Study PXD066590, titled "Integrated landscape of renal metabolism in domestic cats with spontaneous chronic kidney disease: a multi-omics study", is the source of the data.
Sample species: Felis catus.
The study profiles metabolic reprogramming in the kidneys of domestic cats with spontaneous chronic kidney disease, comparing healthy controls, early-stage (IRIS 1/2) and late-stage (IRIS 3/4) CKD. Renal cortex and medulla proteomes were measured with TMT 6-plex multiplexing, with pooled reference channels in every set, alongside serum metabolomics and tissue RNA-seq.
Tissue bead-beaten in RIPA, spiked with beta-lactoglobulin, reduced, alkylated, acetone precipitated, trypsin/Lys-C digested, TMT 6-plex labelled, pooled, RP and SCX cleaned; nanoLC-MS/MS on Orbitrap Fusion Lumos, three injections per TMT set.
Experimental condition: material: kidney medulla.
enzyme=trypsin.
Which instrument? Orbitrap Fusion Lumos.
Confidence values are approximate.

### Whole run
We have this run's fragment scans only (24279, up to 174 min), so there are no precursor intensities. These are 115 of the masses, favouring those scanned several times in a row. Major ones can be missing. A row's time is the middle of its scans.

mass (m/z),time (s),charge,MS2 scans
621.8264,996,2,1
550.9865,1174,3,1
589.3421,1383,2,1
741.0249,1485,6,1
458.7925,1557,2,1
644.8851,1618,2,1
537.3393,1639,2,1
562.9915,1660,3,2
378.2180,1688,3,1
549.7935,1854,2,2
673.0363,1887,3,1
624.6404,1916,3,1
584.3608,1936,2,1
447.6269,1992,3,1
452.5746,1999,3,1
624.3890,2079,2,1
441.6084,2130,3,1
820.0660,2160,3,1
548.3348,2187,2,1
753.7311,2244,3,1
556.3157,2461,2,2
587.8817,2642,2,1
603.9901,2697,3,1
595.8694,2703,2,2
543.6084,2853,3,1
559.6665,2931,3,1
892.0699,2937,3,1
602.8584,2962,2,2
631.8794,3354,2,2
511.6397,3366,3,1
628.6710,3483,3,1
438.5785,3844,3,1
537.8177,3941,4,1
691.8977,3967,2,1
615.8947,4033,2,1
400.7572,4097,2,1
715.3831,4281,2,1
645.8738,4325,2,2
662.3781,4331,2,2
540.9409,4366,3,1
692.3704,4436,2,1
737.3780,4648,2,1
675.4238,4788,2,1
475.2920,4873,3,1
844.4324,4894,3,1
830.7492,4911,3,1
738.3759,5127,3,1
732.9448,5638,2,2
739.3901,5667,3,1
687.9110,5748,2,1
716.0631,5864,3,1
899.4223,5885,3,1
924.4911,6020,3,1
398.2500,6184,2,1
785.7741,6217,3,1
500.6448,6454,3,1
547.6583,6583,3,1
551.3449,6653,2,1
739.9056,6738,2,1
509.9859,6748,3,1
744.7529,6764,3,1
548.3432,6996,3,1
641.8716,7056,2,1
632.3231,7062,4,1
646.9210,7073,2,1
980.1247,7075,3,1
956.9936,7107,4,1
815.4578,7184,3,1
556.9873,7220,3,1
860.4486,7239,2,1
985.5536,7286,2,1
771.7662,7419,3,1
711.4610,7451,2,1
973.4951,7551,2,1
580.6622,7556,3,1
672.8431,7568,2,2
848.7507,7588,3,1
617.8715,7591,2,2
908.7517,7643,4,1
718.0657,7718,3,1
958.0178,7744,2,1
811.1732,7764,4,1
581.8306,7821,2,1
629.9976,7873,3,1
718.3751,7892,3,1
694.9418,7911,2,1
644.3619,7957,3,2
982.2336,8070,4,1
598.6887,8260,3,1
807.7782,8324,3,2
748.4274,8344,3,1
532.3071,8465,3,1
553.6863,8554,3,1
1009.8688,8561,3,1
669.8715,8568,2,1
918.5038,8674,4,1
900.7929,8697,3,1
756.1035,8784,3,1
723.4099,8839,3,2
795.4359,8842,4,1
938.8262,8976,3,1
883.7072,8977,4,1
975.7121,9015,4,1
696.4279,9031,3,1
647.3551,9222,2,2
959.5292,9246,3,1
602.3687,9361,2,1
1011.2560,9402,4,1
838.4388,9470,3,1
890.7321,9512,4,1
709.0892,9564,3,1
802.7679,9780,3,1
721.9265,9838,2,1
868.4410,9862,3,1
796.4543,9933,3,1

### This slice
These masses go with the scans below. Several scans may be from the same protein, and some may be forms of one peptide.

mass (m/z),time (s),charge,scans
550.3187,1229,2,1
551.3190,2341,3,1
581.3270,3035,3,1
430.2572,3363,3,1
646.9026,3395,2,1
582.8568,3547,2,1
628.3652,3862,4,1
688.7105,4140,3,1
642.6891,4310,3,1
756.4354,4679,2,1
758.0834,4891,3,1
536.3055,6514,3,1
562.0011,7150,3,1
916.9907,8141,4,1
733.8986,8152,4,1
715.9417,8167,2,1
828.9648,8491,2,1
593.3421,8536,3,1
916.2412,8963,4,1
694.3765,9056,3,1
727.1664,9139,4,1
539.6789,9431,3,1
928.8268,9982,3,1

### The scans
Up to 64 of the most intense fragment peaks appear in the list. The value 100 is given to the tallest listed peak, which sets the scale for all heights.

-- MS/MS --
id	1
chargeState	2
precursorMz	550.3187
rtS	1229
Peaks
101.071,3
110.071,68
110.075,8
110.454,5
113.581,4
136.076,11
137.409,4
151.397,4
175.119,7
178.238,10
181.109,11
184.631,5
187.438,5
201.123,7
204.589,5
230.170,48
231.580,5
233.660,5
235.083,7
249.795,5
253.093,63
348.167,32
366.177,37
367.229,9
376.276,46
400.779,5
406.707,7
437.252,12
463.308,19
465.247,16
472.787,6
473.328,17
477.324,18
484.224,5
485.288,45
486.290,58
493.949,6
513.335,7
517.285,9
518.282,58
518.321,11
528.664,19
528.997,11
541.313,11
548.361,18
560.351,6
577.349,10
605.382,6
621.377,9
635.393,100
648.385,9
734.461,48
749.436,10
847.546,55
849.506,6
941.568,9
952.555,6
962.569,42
Peaks accounted for: 635.393 [y4]; 110.071 [H immonium]; 253.093 [b2]; 847.546 [y6]; 230.170 [whole tag]; 734.461 [y5]; 376.276 [y1]; 962.569 [y7]; 366.177 [b3]; 348.167 [b3-H2O]; 477.324 [y2]; 548.361 [y3]; 465.247 [b4]; 437.252 [a4]; 541.313 [prec-H2O²⁺]; 235.083 [b2-H2O]; 472.787 [y7-H2O²⁺]
Sequence: HDLVSATK[TMT6plex] (prob. 0.99)

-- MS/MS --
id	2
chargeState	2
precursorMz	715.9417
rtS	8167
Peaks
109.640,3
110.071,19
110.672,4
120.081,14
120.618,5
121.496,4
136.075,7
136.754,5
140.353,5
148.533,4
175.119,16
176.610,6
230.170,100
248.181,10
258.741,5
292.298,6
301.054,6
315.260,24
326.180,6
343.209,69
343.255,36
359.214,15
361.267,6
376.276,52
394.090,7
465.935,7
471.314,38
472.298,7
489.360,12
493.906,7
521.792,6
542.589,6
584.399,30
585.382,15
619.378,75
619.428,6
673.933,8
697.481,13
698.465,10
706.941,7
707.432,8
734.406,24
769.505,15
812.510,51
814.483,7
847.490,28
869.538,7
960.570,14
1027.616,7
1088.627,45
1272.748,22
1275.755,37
Peaks accounted for: 230.170 [whole tag]; 619.378 [y3]; 376.276 [y1]; 812.510 [b5]; 1088.627 [y7]; 471.314 [b2]; 343.255 [b1]; 584.399 [b3]; 847.490 [y5]; 734.406 [y4]; 315.260 [a1]; 960.570 [y6]; 697.481 [b4]; 707.432 [prec-NH3²⁺]; 869.538 [b6]; 706.941 [prec-H2O²⁺]
Sequence: [TMT6plex]-IQILDGWK[TMT6plex] (prob. 0.99)

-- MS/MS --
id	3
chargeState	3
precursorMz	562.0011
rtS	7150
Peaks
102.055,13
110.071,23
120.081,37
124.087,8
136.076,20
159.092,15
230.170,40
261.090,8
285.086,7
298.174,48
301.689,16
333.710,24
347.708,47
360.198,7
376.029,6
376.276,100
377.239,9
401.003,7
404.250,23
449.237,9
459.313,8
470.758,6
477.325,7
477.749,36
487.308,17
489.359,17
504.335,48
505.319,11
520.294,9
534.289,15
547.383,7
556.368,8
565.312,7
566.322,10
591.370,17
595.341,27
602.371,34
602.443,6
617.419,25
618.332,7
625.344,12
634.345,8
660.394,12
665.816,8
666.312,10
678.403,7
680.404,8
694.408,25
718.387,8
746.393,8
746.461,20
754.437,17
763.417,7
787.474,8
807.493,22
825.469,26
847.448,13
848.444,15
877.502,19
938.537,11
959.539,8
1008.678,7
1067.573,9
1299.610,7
Peaks accounted for: 376.276 [y1]; 504.335 [y2]; 298.174 [b3²⁺]; 347.708 [b4²⁺]; 230.170 [whole tag]; 595.341 [b3]; 617.419 [y3]; 694.408 [b4]; 110.071 [H immonium]; 404.250 [b5²⁺]; 807.493 [b5]; 746.461 [y4]; 877.502 [y5]; 487.308 [y2-NH3]; 534.289 [b7²⁺]; 102.055 [E immonium]; 938.537 [b6]; 1067.573 [b7]; 261.090 [internal-ME]
Sequence: [TMT6plex]-LHDVLMELQK[TMT6plex] (prob. 0.99)

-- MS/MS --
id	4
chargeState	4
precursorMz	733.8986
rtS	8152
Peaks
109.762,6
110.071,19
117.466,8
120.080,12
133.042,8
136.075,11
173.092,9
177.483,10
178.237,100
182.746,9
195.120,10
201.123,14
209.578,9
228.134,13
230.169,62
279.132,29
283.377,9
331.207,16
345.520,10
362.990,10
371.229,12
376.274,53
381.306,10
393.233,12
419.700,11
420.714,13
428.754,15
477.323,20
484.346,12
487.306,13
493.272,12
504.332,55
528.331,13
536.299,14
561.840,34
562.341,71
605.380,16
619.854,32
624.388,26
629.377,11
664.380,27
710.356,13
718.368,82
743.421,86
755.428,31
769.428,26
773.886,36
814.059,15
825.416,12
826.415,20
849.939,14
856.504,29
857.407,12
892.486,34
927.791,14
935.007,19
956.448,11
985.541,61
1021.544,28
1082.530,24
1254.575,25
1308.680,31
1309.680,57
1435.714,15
Peaks accounted for: 743.421 [b5]; 718.368 [y10²⁺]; 230.169 [whole tag]; 985.541 [b7]; 376.274 [y1]; 773.886 [y11-NH3²⁺]; 892.486 [y5]; 755.428 [y4]; 856.504 [b6]; 1021.544 [y6-H2O]; 624.388 [y3]; 477.323 [y2]; 110.071 [H immonium]; 528.331 [b3]; 120.080 [F immonium]; 629.377 [b4]
Sequence: [TMT6plex]-LNATNIELATVQPGQNFHMFTK[TMT6plex] (prob. 0.99)

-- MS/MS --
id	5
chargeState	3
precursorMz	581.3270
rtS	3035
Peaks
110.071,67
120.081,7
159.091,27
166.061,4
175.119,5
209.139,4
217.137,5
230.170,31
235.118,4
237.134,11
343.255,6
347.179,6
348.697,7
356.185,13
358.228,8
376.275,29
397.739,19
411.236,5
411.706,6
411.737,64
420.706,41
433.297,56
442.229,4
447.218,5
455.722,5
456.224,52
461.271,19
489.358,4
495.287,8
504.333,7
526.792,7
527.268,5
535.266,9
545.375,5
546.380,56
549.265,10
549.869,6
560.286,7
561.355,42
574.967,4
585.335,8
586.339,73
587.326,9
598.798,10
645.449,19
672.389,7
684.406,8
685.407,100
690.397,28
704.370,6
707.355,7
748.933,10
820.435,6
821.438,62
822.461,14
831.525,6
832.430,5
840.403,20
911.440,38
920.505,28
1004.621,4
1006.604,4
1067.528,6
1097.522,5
Peaks accounted for: 110.071 [H immonium]; 546.380 [y3]; 433.297 [y2]; 456.224 [b6²⁺]; 420.706 [b5²⁺]; 911.440 [b6]; 230.170 [whole tag]; 376.275 [y1]; 159.091 [W immonium]; 840.403 [b5]; 645.449 [y4]; 356.185 [b4²⁺]; 549.265 [b7²⁺]; 598.798 [b8²⁺]; 358.228 [b1]; 495.287 [b2]; 831.525 [y5]; 347.179 [b4-H2O²⁺]; 1097.522 [b7]; 447.218 [b6-H2O²⁺]
Sequence: [TMT6plex]-QHSEEAWVIGK[TMT6plex] (prob. 0.99)
Probably co-isolated: [TMT6plex]-LQDVHVMEGQK[TMT6plex]/3 at m/z 581.33, with 504.333 [y2]; 561.355 [y3]; 586.339 [b3]; 685.407 [b4]; 690.397 [y4]; 821.438 [y5]; 822.461 [b5]; 920.505 [y6]

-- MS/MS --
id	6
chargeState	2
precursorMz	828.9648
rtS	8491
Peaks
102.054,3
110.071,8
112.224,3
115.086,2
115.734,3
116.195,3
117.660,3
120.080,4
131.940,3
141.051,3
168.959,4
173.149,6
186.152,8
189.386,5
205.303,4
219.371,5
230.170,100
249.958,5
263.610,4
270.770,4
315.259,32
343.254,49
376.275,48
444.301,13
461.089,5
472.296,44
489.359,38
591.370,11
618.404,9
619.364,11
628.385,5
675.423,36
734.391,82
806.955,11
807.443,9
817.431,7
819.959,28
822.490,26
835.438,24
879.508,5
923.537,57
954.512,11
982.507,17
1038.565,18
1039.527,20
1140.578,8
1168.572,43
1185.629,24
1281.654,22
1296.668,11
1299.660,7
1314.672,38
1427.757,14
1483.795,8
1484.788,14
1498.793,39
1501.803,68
Peaks accounted for: 230.170 [whole tag]; 734.391 [b4]; 923.537 [y6]; 343.254 [b1]; 376.275 [y1]; 472.296 [b2]; 1168.572 [b8]; 489.359 [y2]; 1314.672 [y9]; 675.423 [y4]; 315.259 [a1]; 819.959 [prec-H2O²⁺]; 822.490 [y5]; 1185.629 [y8]; 835.438 [b5]; 1281.654 [b9]; 1039.527 [b7]; 1038.565 [y7]; 982.507 [b6]; 444.301 [a2]; 619.364 [b3]; 954.512 [a6]; 591.370 [a3]; 1296.668 [y9-H2O]; 807.443 [a5]; 618.404 [y3]; 1140.578 [a8]; 817.431 [b5-H2O]; 120.080 [F immonium]; 102.054 [E immonium]
Sequence: [TMT6plex]-IEFDTFGELK[TMT6plex] (prob. 0.99)

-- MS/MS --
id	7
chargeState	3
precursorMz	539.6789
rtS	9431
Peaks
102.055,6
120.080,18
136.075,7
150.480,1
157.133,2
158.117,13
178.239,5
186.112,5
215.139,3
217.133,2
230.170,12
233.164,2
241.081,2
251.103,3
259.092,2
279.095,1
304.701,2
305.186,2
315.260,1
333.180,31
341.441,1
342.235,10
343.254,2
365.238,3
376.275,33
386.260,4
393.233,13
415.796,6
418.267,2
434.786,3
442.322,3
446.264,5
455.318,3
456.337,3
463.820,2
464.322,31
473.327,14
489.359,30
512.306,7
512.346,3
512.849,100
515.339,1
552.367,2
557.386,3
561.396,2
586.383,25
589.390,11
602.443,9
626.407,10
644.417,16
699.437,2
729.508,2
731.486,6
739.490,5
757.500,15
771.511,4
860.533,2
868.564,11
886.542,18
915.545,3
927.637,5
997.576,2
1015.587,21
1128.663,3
Peaks accounted for: 376.275 [y1]; 489.359 [y2]; 1015.587 [b7]; 886.542 [b6]; 644.417 [b4]; 757.500 [b5]; 230.170 [whole tag]; 626.407 [b4-H2O]; 602.443 [y3]; 731.486 [y4]; 102.055 [E immonium]; 739.490 [b5-H2O]; 557.386 [b3]; 1128.663 [b8]; 456.337 [b2]; 729.508 [a5]; 860.533 [y5]; 343.254 [b1]; 997.576 [b7-H2O]; 315.260 [a1]
Sequence: [TMT6plex]-LLTSLEELIK[TMT6plex] (prob. 0.99)

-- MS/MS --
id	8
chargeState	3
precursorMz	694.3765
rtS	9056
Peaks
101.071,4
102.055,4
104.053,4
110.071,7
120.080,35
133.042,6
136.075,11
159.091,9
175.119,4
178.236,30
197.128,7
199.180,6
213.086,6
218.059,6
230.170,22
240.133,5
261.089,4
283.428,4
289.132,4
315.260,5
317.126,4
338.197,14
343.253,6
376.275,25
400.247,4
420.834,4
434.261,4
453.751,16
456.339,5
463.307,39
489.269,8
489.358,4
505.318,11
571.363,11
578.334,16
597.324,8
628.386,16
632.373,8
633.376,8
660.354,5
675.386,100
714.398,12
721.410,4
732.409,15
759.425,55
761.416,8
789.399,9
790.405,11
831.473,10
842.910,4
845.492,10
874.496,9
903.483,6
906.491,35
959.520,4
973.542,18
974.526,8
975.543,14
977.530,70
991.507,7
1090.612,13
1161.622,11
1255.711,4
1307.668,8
Peaks accounted for: 675.386 [y4]; 977.530 [b7]; 759.425 [b5]; 463.307 [y2]; 120.080 [F immonium]; 906.491 [b6]; 376.275 [y1]; 230.170 [whole tag]; 578.334 [y3]; 628.386 [b4]; 338.197 [y4²⁺]; 1090.612 [b8]; 571.363 [b3]; 831.473 [y6]; 1307.668 [b10]; 197.128 [internal-VP]; 991.507 [y7]; 213.086 [internal-PD]; 133.042 [C(cam) immonium]; 343.253 [b1]; 218.059 [internal-C[Carbamidomethyl]G]; 456.339 [b2]; 315.260 [a1]; 104.053 [M immonium]; 317.126 [internal-C[Carbamidomethyl]GV]; 959.520 [b7-H2O]
Sequence: [TMT6plex]-ILDGMFAIC[Carbamidomethyl]GVPDSK[TMT6plex] (prob. 0.99)

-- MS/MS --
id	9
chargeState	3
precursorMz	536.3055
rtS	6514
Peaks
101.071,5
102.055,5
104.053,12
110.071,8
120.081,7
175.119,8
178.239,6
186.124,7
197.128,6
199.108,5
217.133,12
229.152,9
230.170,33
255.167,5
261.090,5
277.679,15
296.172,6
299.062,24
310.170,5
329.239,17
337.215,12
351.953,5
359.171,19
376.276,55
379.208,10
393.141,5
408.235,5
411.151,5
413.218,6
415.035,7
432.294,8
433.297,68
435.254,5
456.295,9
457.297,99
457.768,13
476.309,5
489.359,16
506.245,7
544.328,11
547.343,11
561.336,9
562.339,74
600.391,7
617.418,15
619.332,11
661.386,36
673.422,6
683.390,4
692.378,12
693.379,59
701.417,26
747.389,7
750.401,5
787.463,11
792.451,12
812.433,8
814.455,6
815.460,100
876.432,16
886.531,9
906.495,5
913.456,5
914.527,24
Peaks accounted for: 815.460 [b5]; 457.297 [b2]; 562.339 [y3]; 433.297 [y2]; 693.379 [y4]; 376.276 [y1]; 230.170 [whole tag]; 701.417 [b4]; 914.527 [b6]; 359.171 [internal-PFN]; 329.239 [b1]; 104.053 [M immonium]; 792.451 [y5]; 544.328 [y3-H2O]; 787.463 [a5]; 886.531 [a6]; 120.081 [F immonium]; 673.422 [a4]; 102.055 [E immonium]; 261.090 [internal-ME]; 101.071 [Q immonium]; 906.495 [y6]
Sequence: [TMT6plex]-VQPFNVMEGK[TMT6plex] (prob. 0.99)

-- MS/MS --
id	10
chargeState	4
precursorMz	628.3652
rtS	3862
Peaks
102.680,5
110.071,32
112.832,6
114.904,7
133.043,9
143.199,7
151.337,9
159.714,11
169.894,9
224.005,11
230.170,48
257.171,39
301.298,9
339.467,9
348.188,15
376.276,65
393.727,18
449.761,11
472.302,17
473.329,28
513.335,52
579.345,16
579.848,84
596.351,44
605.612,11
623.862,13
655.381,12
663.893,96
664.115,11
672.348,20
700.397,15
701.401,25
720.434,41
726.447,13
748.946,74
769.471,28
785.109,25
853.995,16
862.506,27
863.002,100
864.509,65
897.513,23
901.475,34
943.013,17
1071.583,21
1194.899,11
Peaks accounted for: 863.002 [b12²⁺]; 663.893 [b8²⁺]; 579.848 [b6²⁺]; 748.946 [b10²⁺]; 376.276 [y1]; 513.335 [y2]; 230.170 [whole tag]; 720.434 [b9²⁺]; 257.171 [y2²⁺]; 901.475 [y5]; 110.071 [H immonium]; 1071.583 [y7]; 393.727 [y4²⁺]; 472.302 [b4²⁺]; 943.013 [b13²⁺]; 853.995 [b12-H2O²⁺]; 623.862 [prec-H2O⁴⁺]; 655.381 [b8-NH3²⁺]; 133.043 [C(cam) immonium]
Sequence: [TMT6plex]-QVK[TMT6plex]ETNPALGIDC[Carbamidomethyl]LHK[TMT6plex] (prob. 0.99)

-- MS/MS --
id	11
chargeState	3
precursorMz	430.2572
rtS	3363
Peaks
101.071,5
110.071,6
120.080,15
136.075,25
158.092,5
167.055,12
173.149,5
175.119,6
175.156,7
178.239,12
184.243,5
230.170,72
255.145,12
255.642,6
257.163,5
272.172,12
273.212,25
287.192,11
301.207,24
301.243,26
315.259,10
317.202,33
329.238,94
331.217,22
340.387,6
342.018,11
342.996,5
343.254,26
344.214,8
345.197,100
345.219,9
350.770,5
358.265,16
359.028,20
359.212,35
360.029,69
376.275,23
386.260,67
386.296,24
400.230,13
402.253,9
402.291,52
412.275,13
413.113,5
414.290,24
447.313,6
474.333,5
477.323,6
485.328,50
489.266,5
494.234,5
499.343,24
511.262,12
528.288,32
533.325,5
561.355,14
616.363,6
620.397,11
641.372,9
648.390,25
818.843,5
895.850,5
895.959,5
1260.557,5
Peaks accounted for: 230.170 [whole tag]; 485.328 [b3]; 528.288 [y4]; 136.075 [Y immonium]; 273.212 [a1]; 648.390 [b4]; 386.296 [a2]; 301.207 [b1]; 414.290 [b2]; 400.230 [y3]; 511.262 [y4-NH3]; 255.145 [y2-NH3]; 272.172 [y2]; 620.397 [a4]; 641.372 [y5]; 175.119 [y1]; 101.071 [Q immonium]; 158.092 [y1-NH3]
Sequence: [TMT6plex]-AIAYLQQPR (prob. 0.99)

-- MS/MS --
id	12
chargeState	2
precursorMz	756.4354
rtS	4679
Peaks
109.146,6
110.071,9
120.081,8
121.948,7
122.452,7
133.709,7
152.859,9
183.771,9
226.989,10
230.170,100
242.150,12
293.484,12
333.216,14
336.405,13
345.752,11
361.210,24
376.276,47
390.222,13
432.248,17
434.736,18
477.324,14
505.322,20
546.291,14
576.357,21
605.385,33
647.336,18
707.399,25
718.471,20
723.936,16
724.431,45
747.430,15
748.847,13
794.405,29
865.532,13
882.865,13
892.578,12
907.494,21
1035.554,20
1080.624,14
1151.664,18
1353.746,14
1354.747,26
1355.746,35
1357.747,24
Peaks accounted for: 230.170 [whole tag]; 376.276 [y1]; 605.385 [y3]; 794.405 [b5]; 361.210 [b1]; 907.494 [b6]; 1035.554 [b7]; 718.471 [y4]; 1151.664 [y8]; 647.336 [b4]; 432.248 [b2]; 747.430 [prec-H2O²⁺]; 546.291 [b3]; 477.324 [y2]; 333.216 [a1]; 1080.624 [y7]; 865.532 [y5]; 242.150 [internal-IQ]; 120.081 [F immonium]
Sequence: [TMT6plex]-MANTFIQTK[TMT6plex] (prob. 0.99)

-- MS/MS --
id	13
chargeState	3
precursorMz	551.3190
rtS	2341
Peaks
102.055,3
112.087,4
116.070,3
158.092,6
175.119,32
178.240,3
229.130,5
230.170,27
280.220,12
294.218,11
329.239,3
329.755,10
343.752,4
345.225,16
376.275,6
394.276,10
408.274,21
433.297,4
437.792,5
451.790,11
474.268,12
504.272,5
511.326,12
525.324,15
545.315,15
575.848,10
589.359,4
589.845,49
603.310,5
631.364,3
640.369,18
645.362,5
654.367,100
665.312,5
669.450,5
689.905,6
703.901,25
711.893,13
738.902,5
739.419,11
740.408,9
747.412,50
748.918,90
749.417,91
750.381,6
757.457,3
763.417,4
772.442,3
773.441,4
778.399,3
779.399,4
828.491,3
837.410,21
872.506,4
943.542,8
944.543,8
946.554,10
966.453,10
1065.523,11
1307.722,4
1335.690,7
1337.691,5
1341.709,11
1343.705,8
Peaks accounted for: 654.367 [b7²⁺]; 589.845 [b6²⁺]; 175.119 [y1]; 230.170 [whole tag]; 703.901 [b8²⁺]; 408.274 [b3²⁺]; 837.410 [y7]; 345.225 [y3]; 545.315 [prec-H2O³⁺]; 525.324 [b5²⁺]; 474.268 [y4]; 1065.523 [y9]; 451.790 [b4²⁺]; 294.218 [b1²⁺]; 739.419 [b9²⁺]; 966.453 [y8]; 158.092 [y1-NH3]; 750.381 [y6]; 229.130 [y2-NH3]; 645.362 [b7-H2O²⁺]; 603.310 [y5]; 343.752 [b2²⁺]; 112.087 [R-NH3 immonium]; 1307.722 [b7]; 102.055 [E immonium]
Sequence: [TMT6plex]-K[TMT6plex]VESFEEVAR (prob. 0.99)

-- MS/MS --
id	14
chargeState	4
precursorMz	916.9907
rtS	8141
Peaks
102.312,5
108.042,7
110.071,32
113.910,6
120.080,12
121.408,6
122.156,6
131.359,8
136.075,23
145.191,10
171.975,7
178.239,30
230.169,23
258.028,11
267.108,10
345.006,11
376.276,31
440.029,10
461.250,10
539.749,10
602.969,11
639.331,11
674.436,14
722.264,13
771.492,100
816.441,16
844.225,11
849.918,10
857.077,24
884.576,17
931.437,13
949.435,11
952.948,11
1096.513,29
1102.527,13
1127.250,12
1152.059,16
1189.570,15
Peaks accounted for: 771.492 [y5]; 110.071 [H immonium]; 376.276 [y1]; 1096.513 [b8]; 857.077 [b22³⁺]; 230.169 [whole tag]; 884.576 [y6]; 1152.059 [b20²⁺]; 674.436 [y4]; 1102.527 [b19²⁺]; 931.437 [b7-H2O]; 120.080 [F immonium]; 952.948 [b16²⁺]; 949.435 [b7]; 267.108 [internal-HE]
Sequence: [TMT6plex]-SQSSNDTFPTAM[Oxidation]HIAAAVEVHEVLLPGLQK[TMT6plex] (prob. 0.90)

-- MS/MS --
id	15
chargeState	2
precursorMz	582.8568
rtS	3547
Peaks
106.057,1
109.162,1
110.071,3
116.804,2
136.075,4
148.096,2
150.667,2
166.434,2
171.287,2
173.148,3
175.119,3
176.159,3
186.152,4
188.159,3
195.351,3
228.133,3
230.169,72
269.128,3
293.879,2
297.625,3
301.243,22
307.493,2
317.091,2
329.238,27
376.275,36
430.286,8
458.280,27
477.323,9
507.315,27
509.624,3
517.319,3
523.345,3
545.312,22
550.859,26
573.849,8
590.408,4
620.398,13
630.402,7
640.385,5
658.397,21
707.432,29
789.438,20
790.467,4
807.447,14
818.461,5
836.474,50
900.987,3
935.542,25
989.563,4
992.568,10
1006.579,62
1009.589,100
Peaks accounted for: nothing assigned
Sequence: no confident match

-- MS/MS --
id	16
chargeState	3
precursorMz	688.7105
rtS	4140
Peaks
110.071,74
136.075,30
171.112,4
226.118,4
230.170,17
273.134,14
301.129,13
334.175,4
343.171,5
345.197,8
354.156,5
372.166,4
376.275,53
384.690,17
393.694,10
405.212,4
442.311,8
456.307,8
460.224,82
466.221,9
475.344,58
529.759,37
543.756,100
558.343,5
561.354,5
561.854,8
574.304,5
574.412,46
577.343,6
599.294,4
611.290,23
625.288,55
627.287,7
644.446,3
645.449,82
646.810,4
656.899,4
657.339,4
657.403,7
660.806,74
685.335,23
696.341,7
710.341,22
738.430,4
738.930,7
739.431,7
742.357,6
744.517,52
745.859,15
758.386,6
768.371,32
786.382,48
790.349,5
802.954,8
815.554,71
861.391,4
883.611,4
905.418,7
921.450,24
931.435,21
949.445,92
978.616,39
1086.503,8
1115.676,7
Peaks accounted for: 543.756 [b7²⁺]; 949.445 [b6]; 645.449 [y4]; 460.224 [b2]; 110.071 [H immonium]; 660.806 [b9²⁺]; 815.554 [y6]; 475.344 [y2]; 625.288 [b8²⁺]; 376.275 [y1]; 744.517 [y5]; 786.382 [b5]; 574.412 [y3]; 978.616 [y7]; 768.371 [b5-H2O]; 136.075 [Y immonium]; 921.450 [a6]; 685.335 [b4]; 710.341 [b10²⁺]; 931.435 [b6-H2O]; 230.170 [whole tag]; 745.859 [b11²⁺]; 273.134 [internal-YH-CO]; 301.129 [internal-YH]; 1086.503 [b7]; 345.197 [b1]; 802.954 [y12²⁺]; 1115.676 [y8]; 627.287 [internal-PQTYH]; 758.386 [a5]; 558.343 [y8²⁺]; 790.349 [internal-PQTYHY]; 372.166 [internal-HYA]; 334.175 [internal-YAV]; 171.112 [internal-AV]; 226.118 [internal-PQ]; 405.212 [internal-YAVA]; 657.339 [a4]
Sequence: [TMT6plex]-DN[Deamidated]PQTYHYAVAVVK[TMT6plex] (prob. 0.70); [TMT6plex]-DN[Deamidated]PQTHYYAVAVVK[TMT6plex] (prob. 0.05)

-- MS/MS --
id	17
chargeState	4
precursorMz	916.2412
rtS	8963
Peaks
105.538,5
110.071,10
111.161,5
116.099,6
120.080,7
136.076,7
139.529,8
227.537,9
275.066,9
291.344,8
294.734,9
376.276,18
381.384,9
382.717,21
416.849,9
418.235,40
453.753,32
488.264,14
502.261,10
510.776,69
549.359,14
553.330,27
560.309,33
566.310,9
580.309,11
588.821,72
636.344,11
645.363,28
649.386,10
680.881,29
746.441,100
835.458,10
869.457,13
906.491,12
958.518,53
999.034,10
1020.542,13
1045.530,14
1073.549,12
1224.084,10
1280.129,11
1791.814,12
Peaks accounted for: 746.441 [y4]; 588.821 [b10²⁺]; 510.776 [b8²⁺]; 958.518 [y6]; 418.235 [b6²⁺]; 560.309 [b9²⁺]; 453.753 [b7²⁺]; 680.881 [b12²⁺]; 645.363 [b11²⁺]; 553.330 [b3]; 382.717 [b5²⁺]; 376.276 [y1]; 1045.530 [y16²⁺]; 1020.542 [b8]; 906.491 [b7]; 580.309 [b10-NH3²⁺]; 636.344 [y9²⁺]; 110.071 [H immonium]; 835.458 [b6]; 502.261 [b8-NH3²⁺]; 649.386 [y3]; 136.076 [Y immonium]; 120.080 [F immonium]
Sequence: [TMT6plex]-VHSPNAANVGLALVSGYNLFHEAIPDPSWK[TMT6plex] (prob. 0.99)

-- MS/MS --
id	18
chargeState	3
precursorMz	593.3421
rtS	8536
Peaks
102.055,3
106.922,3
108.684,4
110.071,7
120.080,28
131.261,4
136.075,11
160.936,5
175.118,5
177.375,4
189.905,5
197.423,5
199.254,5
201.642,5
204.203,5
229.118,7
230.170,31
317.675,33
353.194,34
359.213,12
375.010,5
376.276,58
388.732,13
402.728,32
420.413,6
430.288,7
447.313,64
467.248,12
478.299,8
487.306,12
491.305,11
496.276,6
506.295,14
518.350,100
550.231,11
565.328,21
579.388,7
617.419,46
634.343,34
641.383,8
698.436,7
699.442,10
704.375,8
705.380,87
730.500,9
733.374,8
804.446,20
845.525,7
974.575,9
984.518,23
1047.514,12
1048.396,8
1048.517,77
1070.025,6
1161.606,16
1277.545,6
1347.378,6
Peaks accounted for: 518.350 [y3]; 705.380 [b5]; 1048.517 [b8]; 447.313 [y2]; 376.276 [y1]; 617.419 [y4]; 634.343 [b4]; 230.170 [whole tag]; 984.518 [b8-CH4SO]; 804.446 [b6]; 1161.606 [b9]; 487.306 [b3]; 974.575 [y7]; 730.500 [y5]; 641.383 [b5-CH4SO]; 229.118 [internal-VE]; 430.288 [b2]; 845.525 [y6]; 102.055 [E immonium]
Sequence: [TMT6plex]-SLGM[Oxidation]AVEDLVAAK[TMT6plex] (prob. 0.99)

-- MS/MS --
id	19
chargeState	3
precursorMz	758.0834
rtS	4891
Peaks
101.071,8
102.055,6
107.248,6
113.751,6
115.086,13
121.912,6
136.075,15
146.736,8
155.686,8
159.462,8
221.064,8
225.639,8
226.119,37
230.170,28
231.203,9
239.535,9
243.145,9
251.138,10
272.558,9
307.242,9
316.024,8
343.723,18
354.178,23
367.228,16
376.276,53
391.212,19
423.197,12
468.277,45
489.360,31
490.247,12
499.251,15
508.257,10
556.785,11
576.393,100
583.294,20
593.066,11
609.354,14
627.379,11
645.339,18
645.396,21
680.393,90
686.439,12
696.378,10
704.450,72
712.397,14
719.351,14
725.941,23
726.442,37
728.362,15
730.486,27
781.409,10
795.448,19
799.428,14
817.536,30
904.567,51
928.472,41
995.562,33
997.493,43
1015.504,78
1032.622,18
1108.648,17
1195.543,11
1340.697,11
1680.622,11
Peaks accounted for: 576.393 [y3]; 1015.504 [b7]; 704.450 [y4]; 376.276 [y1]; 904.567 [y6]; 468.277 [b2]; 997.493 [b7-H2O]; 928.472 [b6]; 226.119 [internal-PQ]; 489.360 [y2]; 817.536 [y5]; 230.170 [whole tag]; 354.178 [internal-PQQ]; 391.212 [b5-H2O²⁺]; 1032.622 [y7]; 343.723 [y4-H2O²⁺]; 367.228 [b1]; 499.251 [b7-H2O²⁺]; 728.362 [b11²⁺]; 712.397 [b4]; 719.351 [b11-H2O²⁺]; 799.428 [b5]; 686.439 [y4-H2O]; 556.785 [b8²⁺]; 508.257 [b7²⁺]; 225.639 [b2-H2O²⁺]; 101.071 [Q immonium]; 102.055 [E immonium]
Sequence: [TMT6plex]-HTPFSESPQQSLQSLK[TMT6plex] (prob. 0.99)

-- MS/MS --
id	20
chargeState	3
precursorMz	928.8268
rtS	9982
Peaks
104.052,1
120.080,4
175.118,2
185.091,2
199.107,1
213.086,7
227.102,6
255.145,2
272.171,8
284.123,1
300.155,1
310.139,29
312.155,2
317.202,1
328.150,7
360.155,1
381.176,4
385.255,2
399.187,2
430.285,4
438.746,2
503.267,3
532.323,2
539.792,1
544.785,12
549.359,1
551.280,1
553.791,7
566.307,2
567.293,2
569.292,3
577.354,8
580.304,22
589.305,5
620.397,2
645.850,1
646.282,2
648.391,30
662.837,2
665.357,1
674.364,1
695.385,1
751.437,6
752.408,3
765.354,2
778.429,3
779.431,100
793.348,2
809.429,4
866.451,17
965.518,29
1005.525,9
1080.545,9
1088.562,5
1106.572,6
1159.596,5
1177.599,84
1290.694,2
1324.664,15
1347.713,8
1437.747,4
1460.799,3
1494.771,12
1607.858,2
Peaks accounted for: 779.431 [b5]; 1177.599 [b9]; 648.391 [b4]; 965.518 [y9]; 310.139 [internal-PET-H2O]; 866.451 [y8]; 1324.664 [y12]; 1494.771 [y14]; 1080.545 [y10]; 1005.525 [b7]; 272.171 [y2]; 1347.713 [b11]; 577.354 [b3]; 213.086 [internal-PD]; 328.150 [internal-PET]; 227.102 [internal-PE]; 1106.572 [b8]; 751.437 [a5]; 589.305 [y11²⁺]; 1159.596 [b9-H2O]; 1088.562 [b8-H2O]; 809.429 [y7]; 120.080 [F immonium]; 430.285 [b2]; 1437.747 [y13]; 569.292 [internal-PETAIG]; 1460.799 [b12]; 752.408 [y6]; 312.155 [internal-PDV]; 1290.694 [b10]; 1607.858 [b13]; 255.145 [y2-NH3]; 385.255 [y3]; 662.837 [y12²⁺]; 532.323 [y4]; 620.397 [a4]; 399.187 [internal-PETA]; 185.091 [internal-PD-CO]; 175.118 [y1]; 360.155 [internal-FPD]; 695.385 [y5]; 199.107 [internal-PE-CO]; 317.202 [b1]; 104.052 [M immonium]; 549.359 [a3]
Sequence: [TMT6plex]-SLFAMPETAIGLFPDVGGGYFLPR (prob. 0.99)

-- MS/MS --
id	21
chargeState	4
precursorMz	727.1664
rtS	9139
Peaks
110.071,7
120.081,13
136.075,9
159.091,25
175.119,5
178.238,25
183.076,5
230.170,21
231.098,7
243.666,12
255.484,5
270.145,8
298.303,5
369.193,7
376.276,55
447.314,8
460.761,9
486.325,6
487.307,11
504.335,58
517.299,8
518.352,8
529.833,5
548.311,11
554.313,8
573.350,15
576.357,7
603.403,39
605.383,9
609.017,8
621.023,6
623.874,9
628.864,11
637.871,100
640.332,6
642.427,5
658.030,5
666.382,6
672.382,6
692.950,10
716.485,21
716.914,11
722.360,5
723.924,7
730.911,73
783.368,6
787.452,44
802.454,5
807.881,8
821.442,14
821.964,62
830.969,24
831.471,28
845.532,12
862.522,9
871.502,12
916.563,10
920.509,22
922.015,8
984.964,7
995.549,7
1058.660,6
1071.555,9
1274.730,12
Peaks accounted for: 637.871 [b8²⁺]; 730.911 [b9²⁺]; 821.964 [b11-H2O²⁺]; 504.335 [y2]; 376.276 [y1]; 787.452 [b10²⁺]; 603.403 [y3]; 831.471 [b11²⁺ iso1]; 159.091 [W immonium]; 830.969 [b11²⁺]; 230.170 [whole tag]; 716.485 [y4]; 573.350 [b7²⁺]; 1274.730 [b8]; 845.532 [y5]; 871.502 [b12-H2O²⁺]; 628.864 [b8-H2O²⁺]; 487.307 [y2-NH3]; 916.563 [y6]; 922.015 [b13-H2O²⁺]; 231.098 [internal-TE]; 995.549 [b14²⁺]; 1058.660 [b6]; 486.325 [y2-H2O]; 529.833 [b6²⁺]
Sequence: [TMT6plex]-K[TMT6plex]EAASLSEWLSVTEAELVQK[TMT6plex] (prob. 0.99)

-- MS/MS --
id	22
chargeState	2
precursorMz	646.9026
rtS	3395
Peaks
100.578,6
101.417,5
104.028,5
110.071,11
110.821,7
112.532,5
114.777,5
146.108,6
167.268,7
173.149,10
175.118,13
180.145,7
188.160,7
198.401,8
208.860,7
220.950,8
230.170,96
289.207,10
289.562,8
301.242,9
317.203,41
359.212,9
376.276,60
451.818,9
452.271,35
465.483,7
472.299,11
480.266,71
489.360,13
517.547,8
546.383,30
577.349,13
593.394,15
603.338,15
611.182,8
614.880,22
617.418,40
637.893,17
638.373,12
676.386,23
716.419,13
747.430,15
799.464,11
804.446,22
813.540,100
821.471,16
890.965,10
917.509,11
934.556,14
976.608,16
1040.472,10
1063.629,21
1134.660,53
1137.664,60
Peaks accounted for: 813.540 [y6]; 230.170 [whole tag]; 480.266 [b2]; 376.276 [y1]; 317.203 [b1]; 617.418 [y4]; 452.271 [a2]; 546.383 [y3]; 676.386 [b4]; 804.446 [b6]; 637.893 [prec-H2O²⁺]; 976.608 [y7]; 747.430 [b5]; 489.360 [y2]; 289.207 [a1]
Sequence: [TMT6plex]-SYPVAGIK[TMT6plex] (prob. 0.99)

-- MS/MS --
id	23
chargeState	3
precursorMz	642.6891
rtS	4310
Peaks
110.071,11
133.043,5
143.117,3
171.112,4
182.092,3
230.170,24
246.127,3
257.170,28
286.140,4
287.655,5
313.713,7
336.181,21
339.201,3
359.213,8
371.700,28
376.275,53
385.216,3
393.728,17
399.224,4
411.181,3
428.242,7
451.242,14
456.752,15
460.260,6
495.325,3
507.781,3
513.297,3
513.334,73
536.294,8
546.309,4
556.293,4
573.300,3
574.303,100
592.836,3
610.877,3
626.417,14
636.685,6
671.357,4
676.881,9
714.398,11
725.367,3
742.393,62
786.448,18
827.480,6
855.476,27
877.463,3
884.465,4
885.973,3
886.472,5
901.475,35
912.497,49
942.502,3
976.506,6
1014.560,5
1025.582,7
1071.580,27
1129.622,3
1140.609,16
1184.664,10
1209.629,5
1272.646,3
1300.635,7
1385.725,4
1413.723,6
Relative to scan 10, the neutral mass is about 584.39 Da lighter. Recurring here: scan 10's y1, y2, y2²⁺, y4²⁺, y5 and y7.
Peaks accounted for: 574.303 [b3]; 513.334 [y2]; 742.393 [b5]; 376.275 [y1]; 912.497 [b7]; 901.475 [y5]; 257.170 [y2²⁺]; 855.476 [b6]; 1071.580 [y7]; 230.170 [whole tag]; 786.448 [y4]; 393.728 [y4²⁺]; 1140.609 [b9]; 626.417 [y3]; 451.242 [y5²⁺]; 110.071 [H immonium]; 714.398 [a5]; 1184.664 [y8]; 676.881 [y10²⁺]; 359.213 [b1]; 536.294 [y7²⁺]; 1025.582 [b8]; 1300.635 [b10]; 313.713 [y3²⁺]; 636.685 [prec-H2O³⁺]; 827.480 [a6]; 460.260 [b2]; 1413.723 [b11]; 133.043 [C(cam) immonium]; 1014.560 [y6]; 399.224 [internal-LGID]; 671.357 [b4]; 171.112 [internal-LG]; 286.140 [internal-GID]; 546.309 [a3]; 556.293 [b3-H2O]; 1385.725 [a11]; 1272.646 [a10]; 411.181 [internal-C[Carbamidomethyl]LH]; 507.781 [y6²⁺]; 592.836 [y8²⁺]; 143.117 [internal-LG-CO]; 495.325 [y2-H2O]; 385.216 [y4-NH3²⁺]; 339.201 [internal-PALG]; 725.367 [b5-NH3]
Sequence: [TMT6plex]-ETNPALGIDC[Carbamidomethyl]LHK[TMT6plex] (prob. 0.99)

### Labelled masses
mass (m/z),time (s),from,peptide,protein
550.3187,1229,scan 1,HDLVSATK[TMT6plex],ITIH2
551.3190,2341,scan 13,[TMT6plex]-K[TMT6plex]VESFEEVAR,DAO
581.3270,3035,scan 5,[TMT6plex]-QHSEEAWVIGK[TMT6plex],GART
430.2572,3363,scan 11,[TMT6plex]-AIAYLQQPR,GART
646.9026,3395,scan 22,[TMT6plex]-SYPVAGIK[TMT6plex],UTRN
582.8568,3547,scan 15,unknown,-
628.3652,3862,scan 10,[TMT6plex]-QVK[TMT6plex]ETNPALGIDC[Carbamidomethyl]LHK[TMT6plex],CCT5
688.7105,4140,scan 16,[TMT6plex]-DN[Deamidated]PQTYHYAVAVVK[TMT6plex] (uncertain),-
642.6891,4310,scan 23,[TMT6plex]-ETNPALGIDC[Carbamidomethyl]LHK[TMT6plex],CCT5
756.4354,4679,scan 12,[TMT6plex]-MANTFIQTK[TMT6plex],ITIH2
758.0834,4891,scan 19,[TMT6plex]-HTPFSESPQQSLQSLK[TMT6plex],UTRN
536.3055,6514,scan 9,[TMT6plex]-VQPFNVMEGK[TMT6plex],LAMP2
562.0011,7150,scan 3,[TMT6plex]-LHDVLMELQK[TMT6plex],UTRN
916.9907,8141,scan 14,[TMT6plex]-SQSSNDTFPTAM[Oxidation]HIAAAVEVHEVLLPGLQK[TMT6plex],"Fumarate hydratase, mitochondrial (A0ABI7WHS5)"
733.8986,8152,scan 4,[TMT6plex]-LNATNIELATVQPGQNFHMFTK[TMT6plex],PSMA5
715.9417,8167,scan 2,[TMT6plex]-IQILDGWK[TMT6plex],NQO1
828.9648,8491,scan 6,[TMT6plex]-IEFDTFGELK[TMT6plex],"Fumarate hydratase, mitochondrial (A0ABI7WHS5)"
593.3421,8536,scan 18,[TMT6plex]-SLGM[Oxidation]AVEDLVAAK[TMT6plex],CRYM
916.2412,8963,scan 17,[TMT6plex]-VHSPNAANVGLALVSGYNLFHEAIPDPSWK[TMT6plex],DAO
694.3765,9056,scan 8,[TMT6plex]-ILDGMFAIC[Carbamidomethyl]GVPDSK[TMT6plex],HARS1
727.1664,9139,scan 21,[TMT6plex]-K[TMT6plex]EAASLSEWLSVTEAELVQK[TMT6plex],UTRN
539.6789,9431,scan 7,[TMT6plex]-LLTSLEELIK[TMT6plex],UTRN
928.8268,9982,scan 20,[TMT6plex]-SLFAMPETAIGLFPDVGGGYFLPR,HIBCH

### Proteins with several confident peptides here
- Scans 1 and 12: 2 peptides of Inter-alpha-trypsin inhibitor heavy chain 2 (ITIH2, A0ABI7Y5K4). These scans cover residues 85-93 and 360-367 of its 946 residues.
- Scans 3, 7, 19, 21 and 22: 5 peptides of Utrophin (UTRN, A0ABI7X2K6). These scans cover residues 418-427, 826-841, 1088-1095, 1554-1573 and 2568-2577 of its 3436 residues.
- Scans 5 and 11: 2 peptides of Trifunctional purine biosynthetic protein adenosine-3 (GART, A0ABI7YY15). These scans cover residues 425-433 and 755-765 of its 1009 residues.
- Scans 6 and 14: 2 peptides of Fumarate hydratase, mitochondrial (FH, A0ABI7WHS5). These scans cover residues 74-83 and 206-235 of its 532 residues.
- Scans 10 and 23: 2 peptides of T-complex protein 1 subunit epsilon (CCT5, A0ABI7YZ56). These scans cover residues 481-496 of its 541 residues.
- Scans 13 and 17: 2 peptides of D-amino-acid oxidase (DAO, A0ABI8ACL7). These scans cover residues 79-108 and 163-172 of its 447 residues.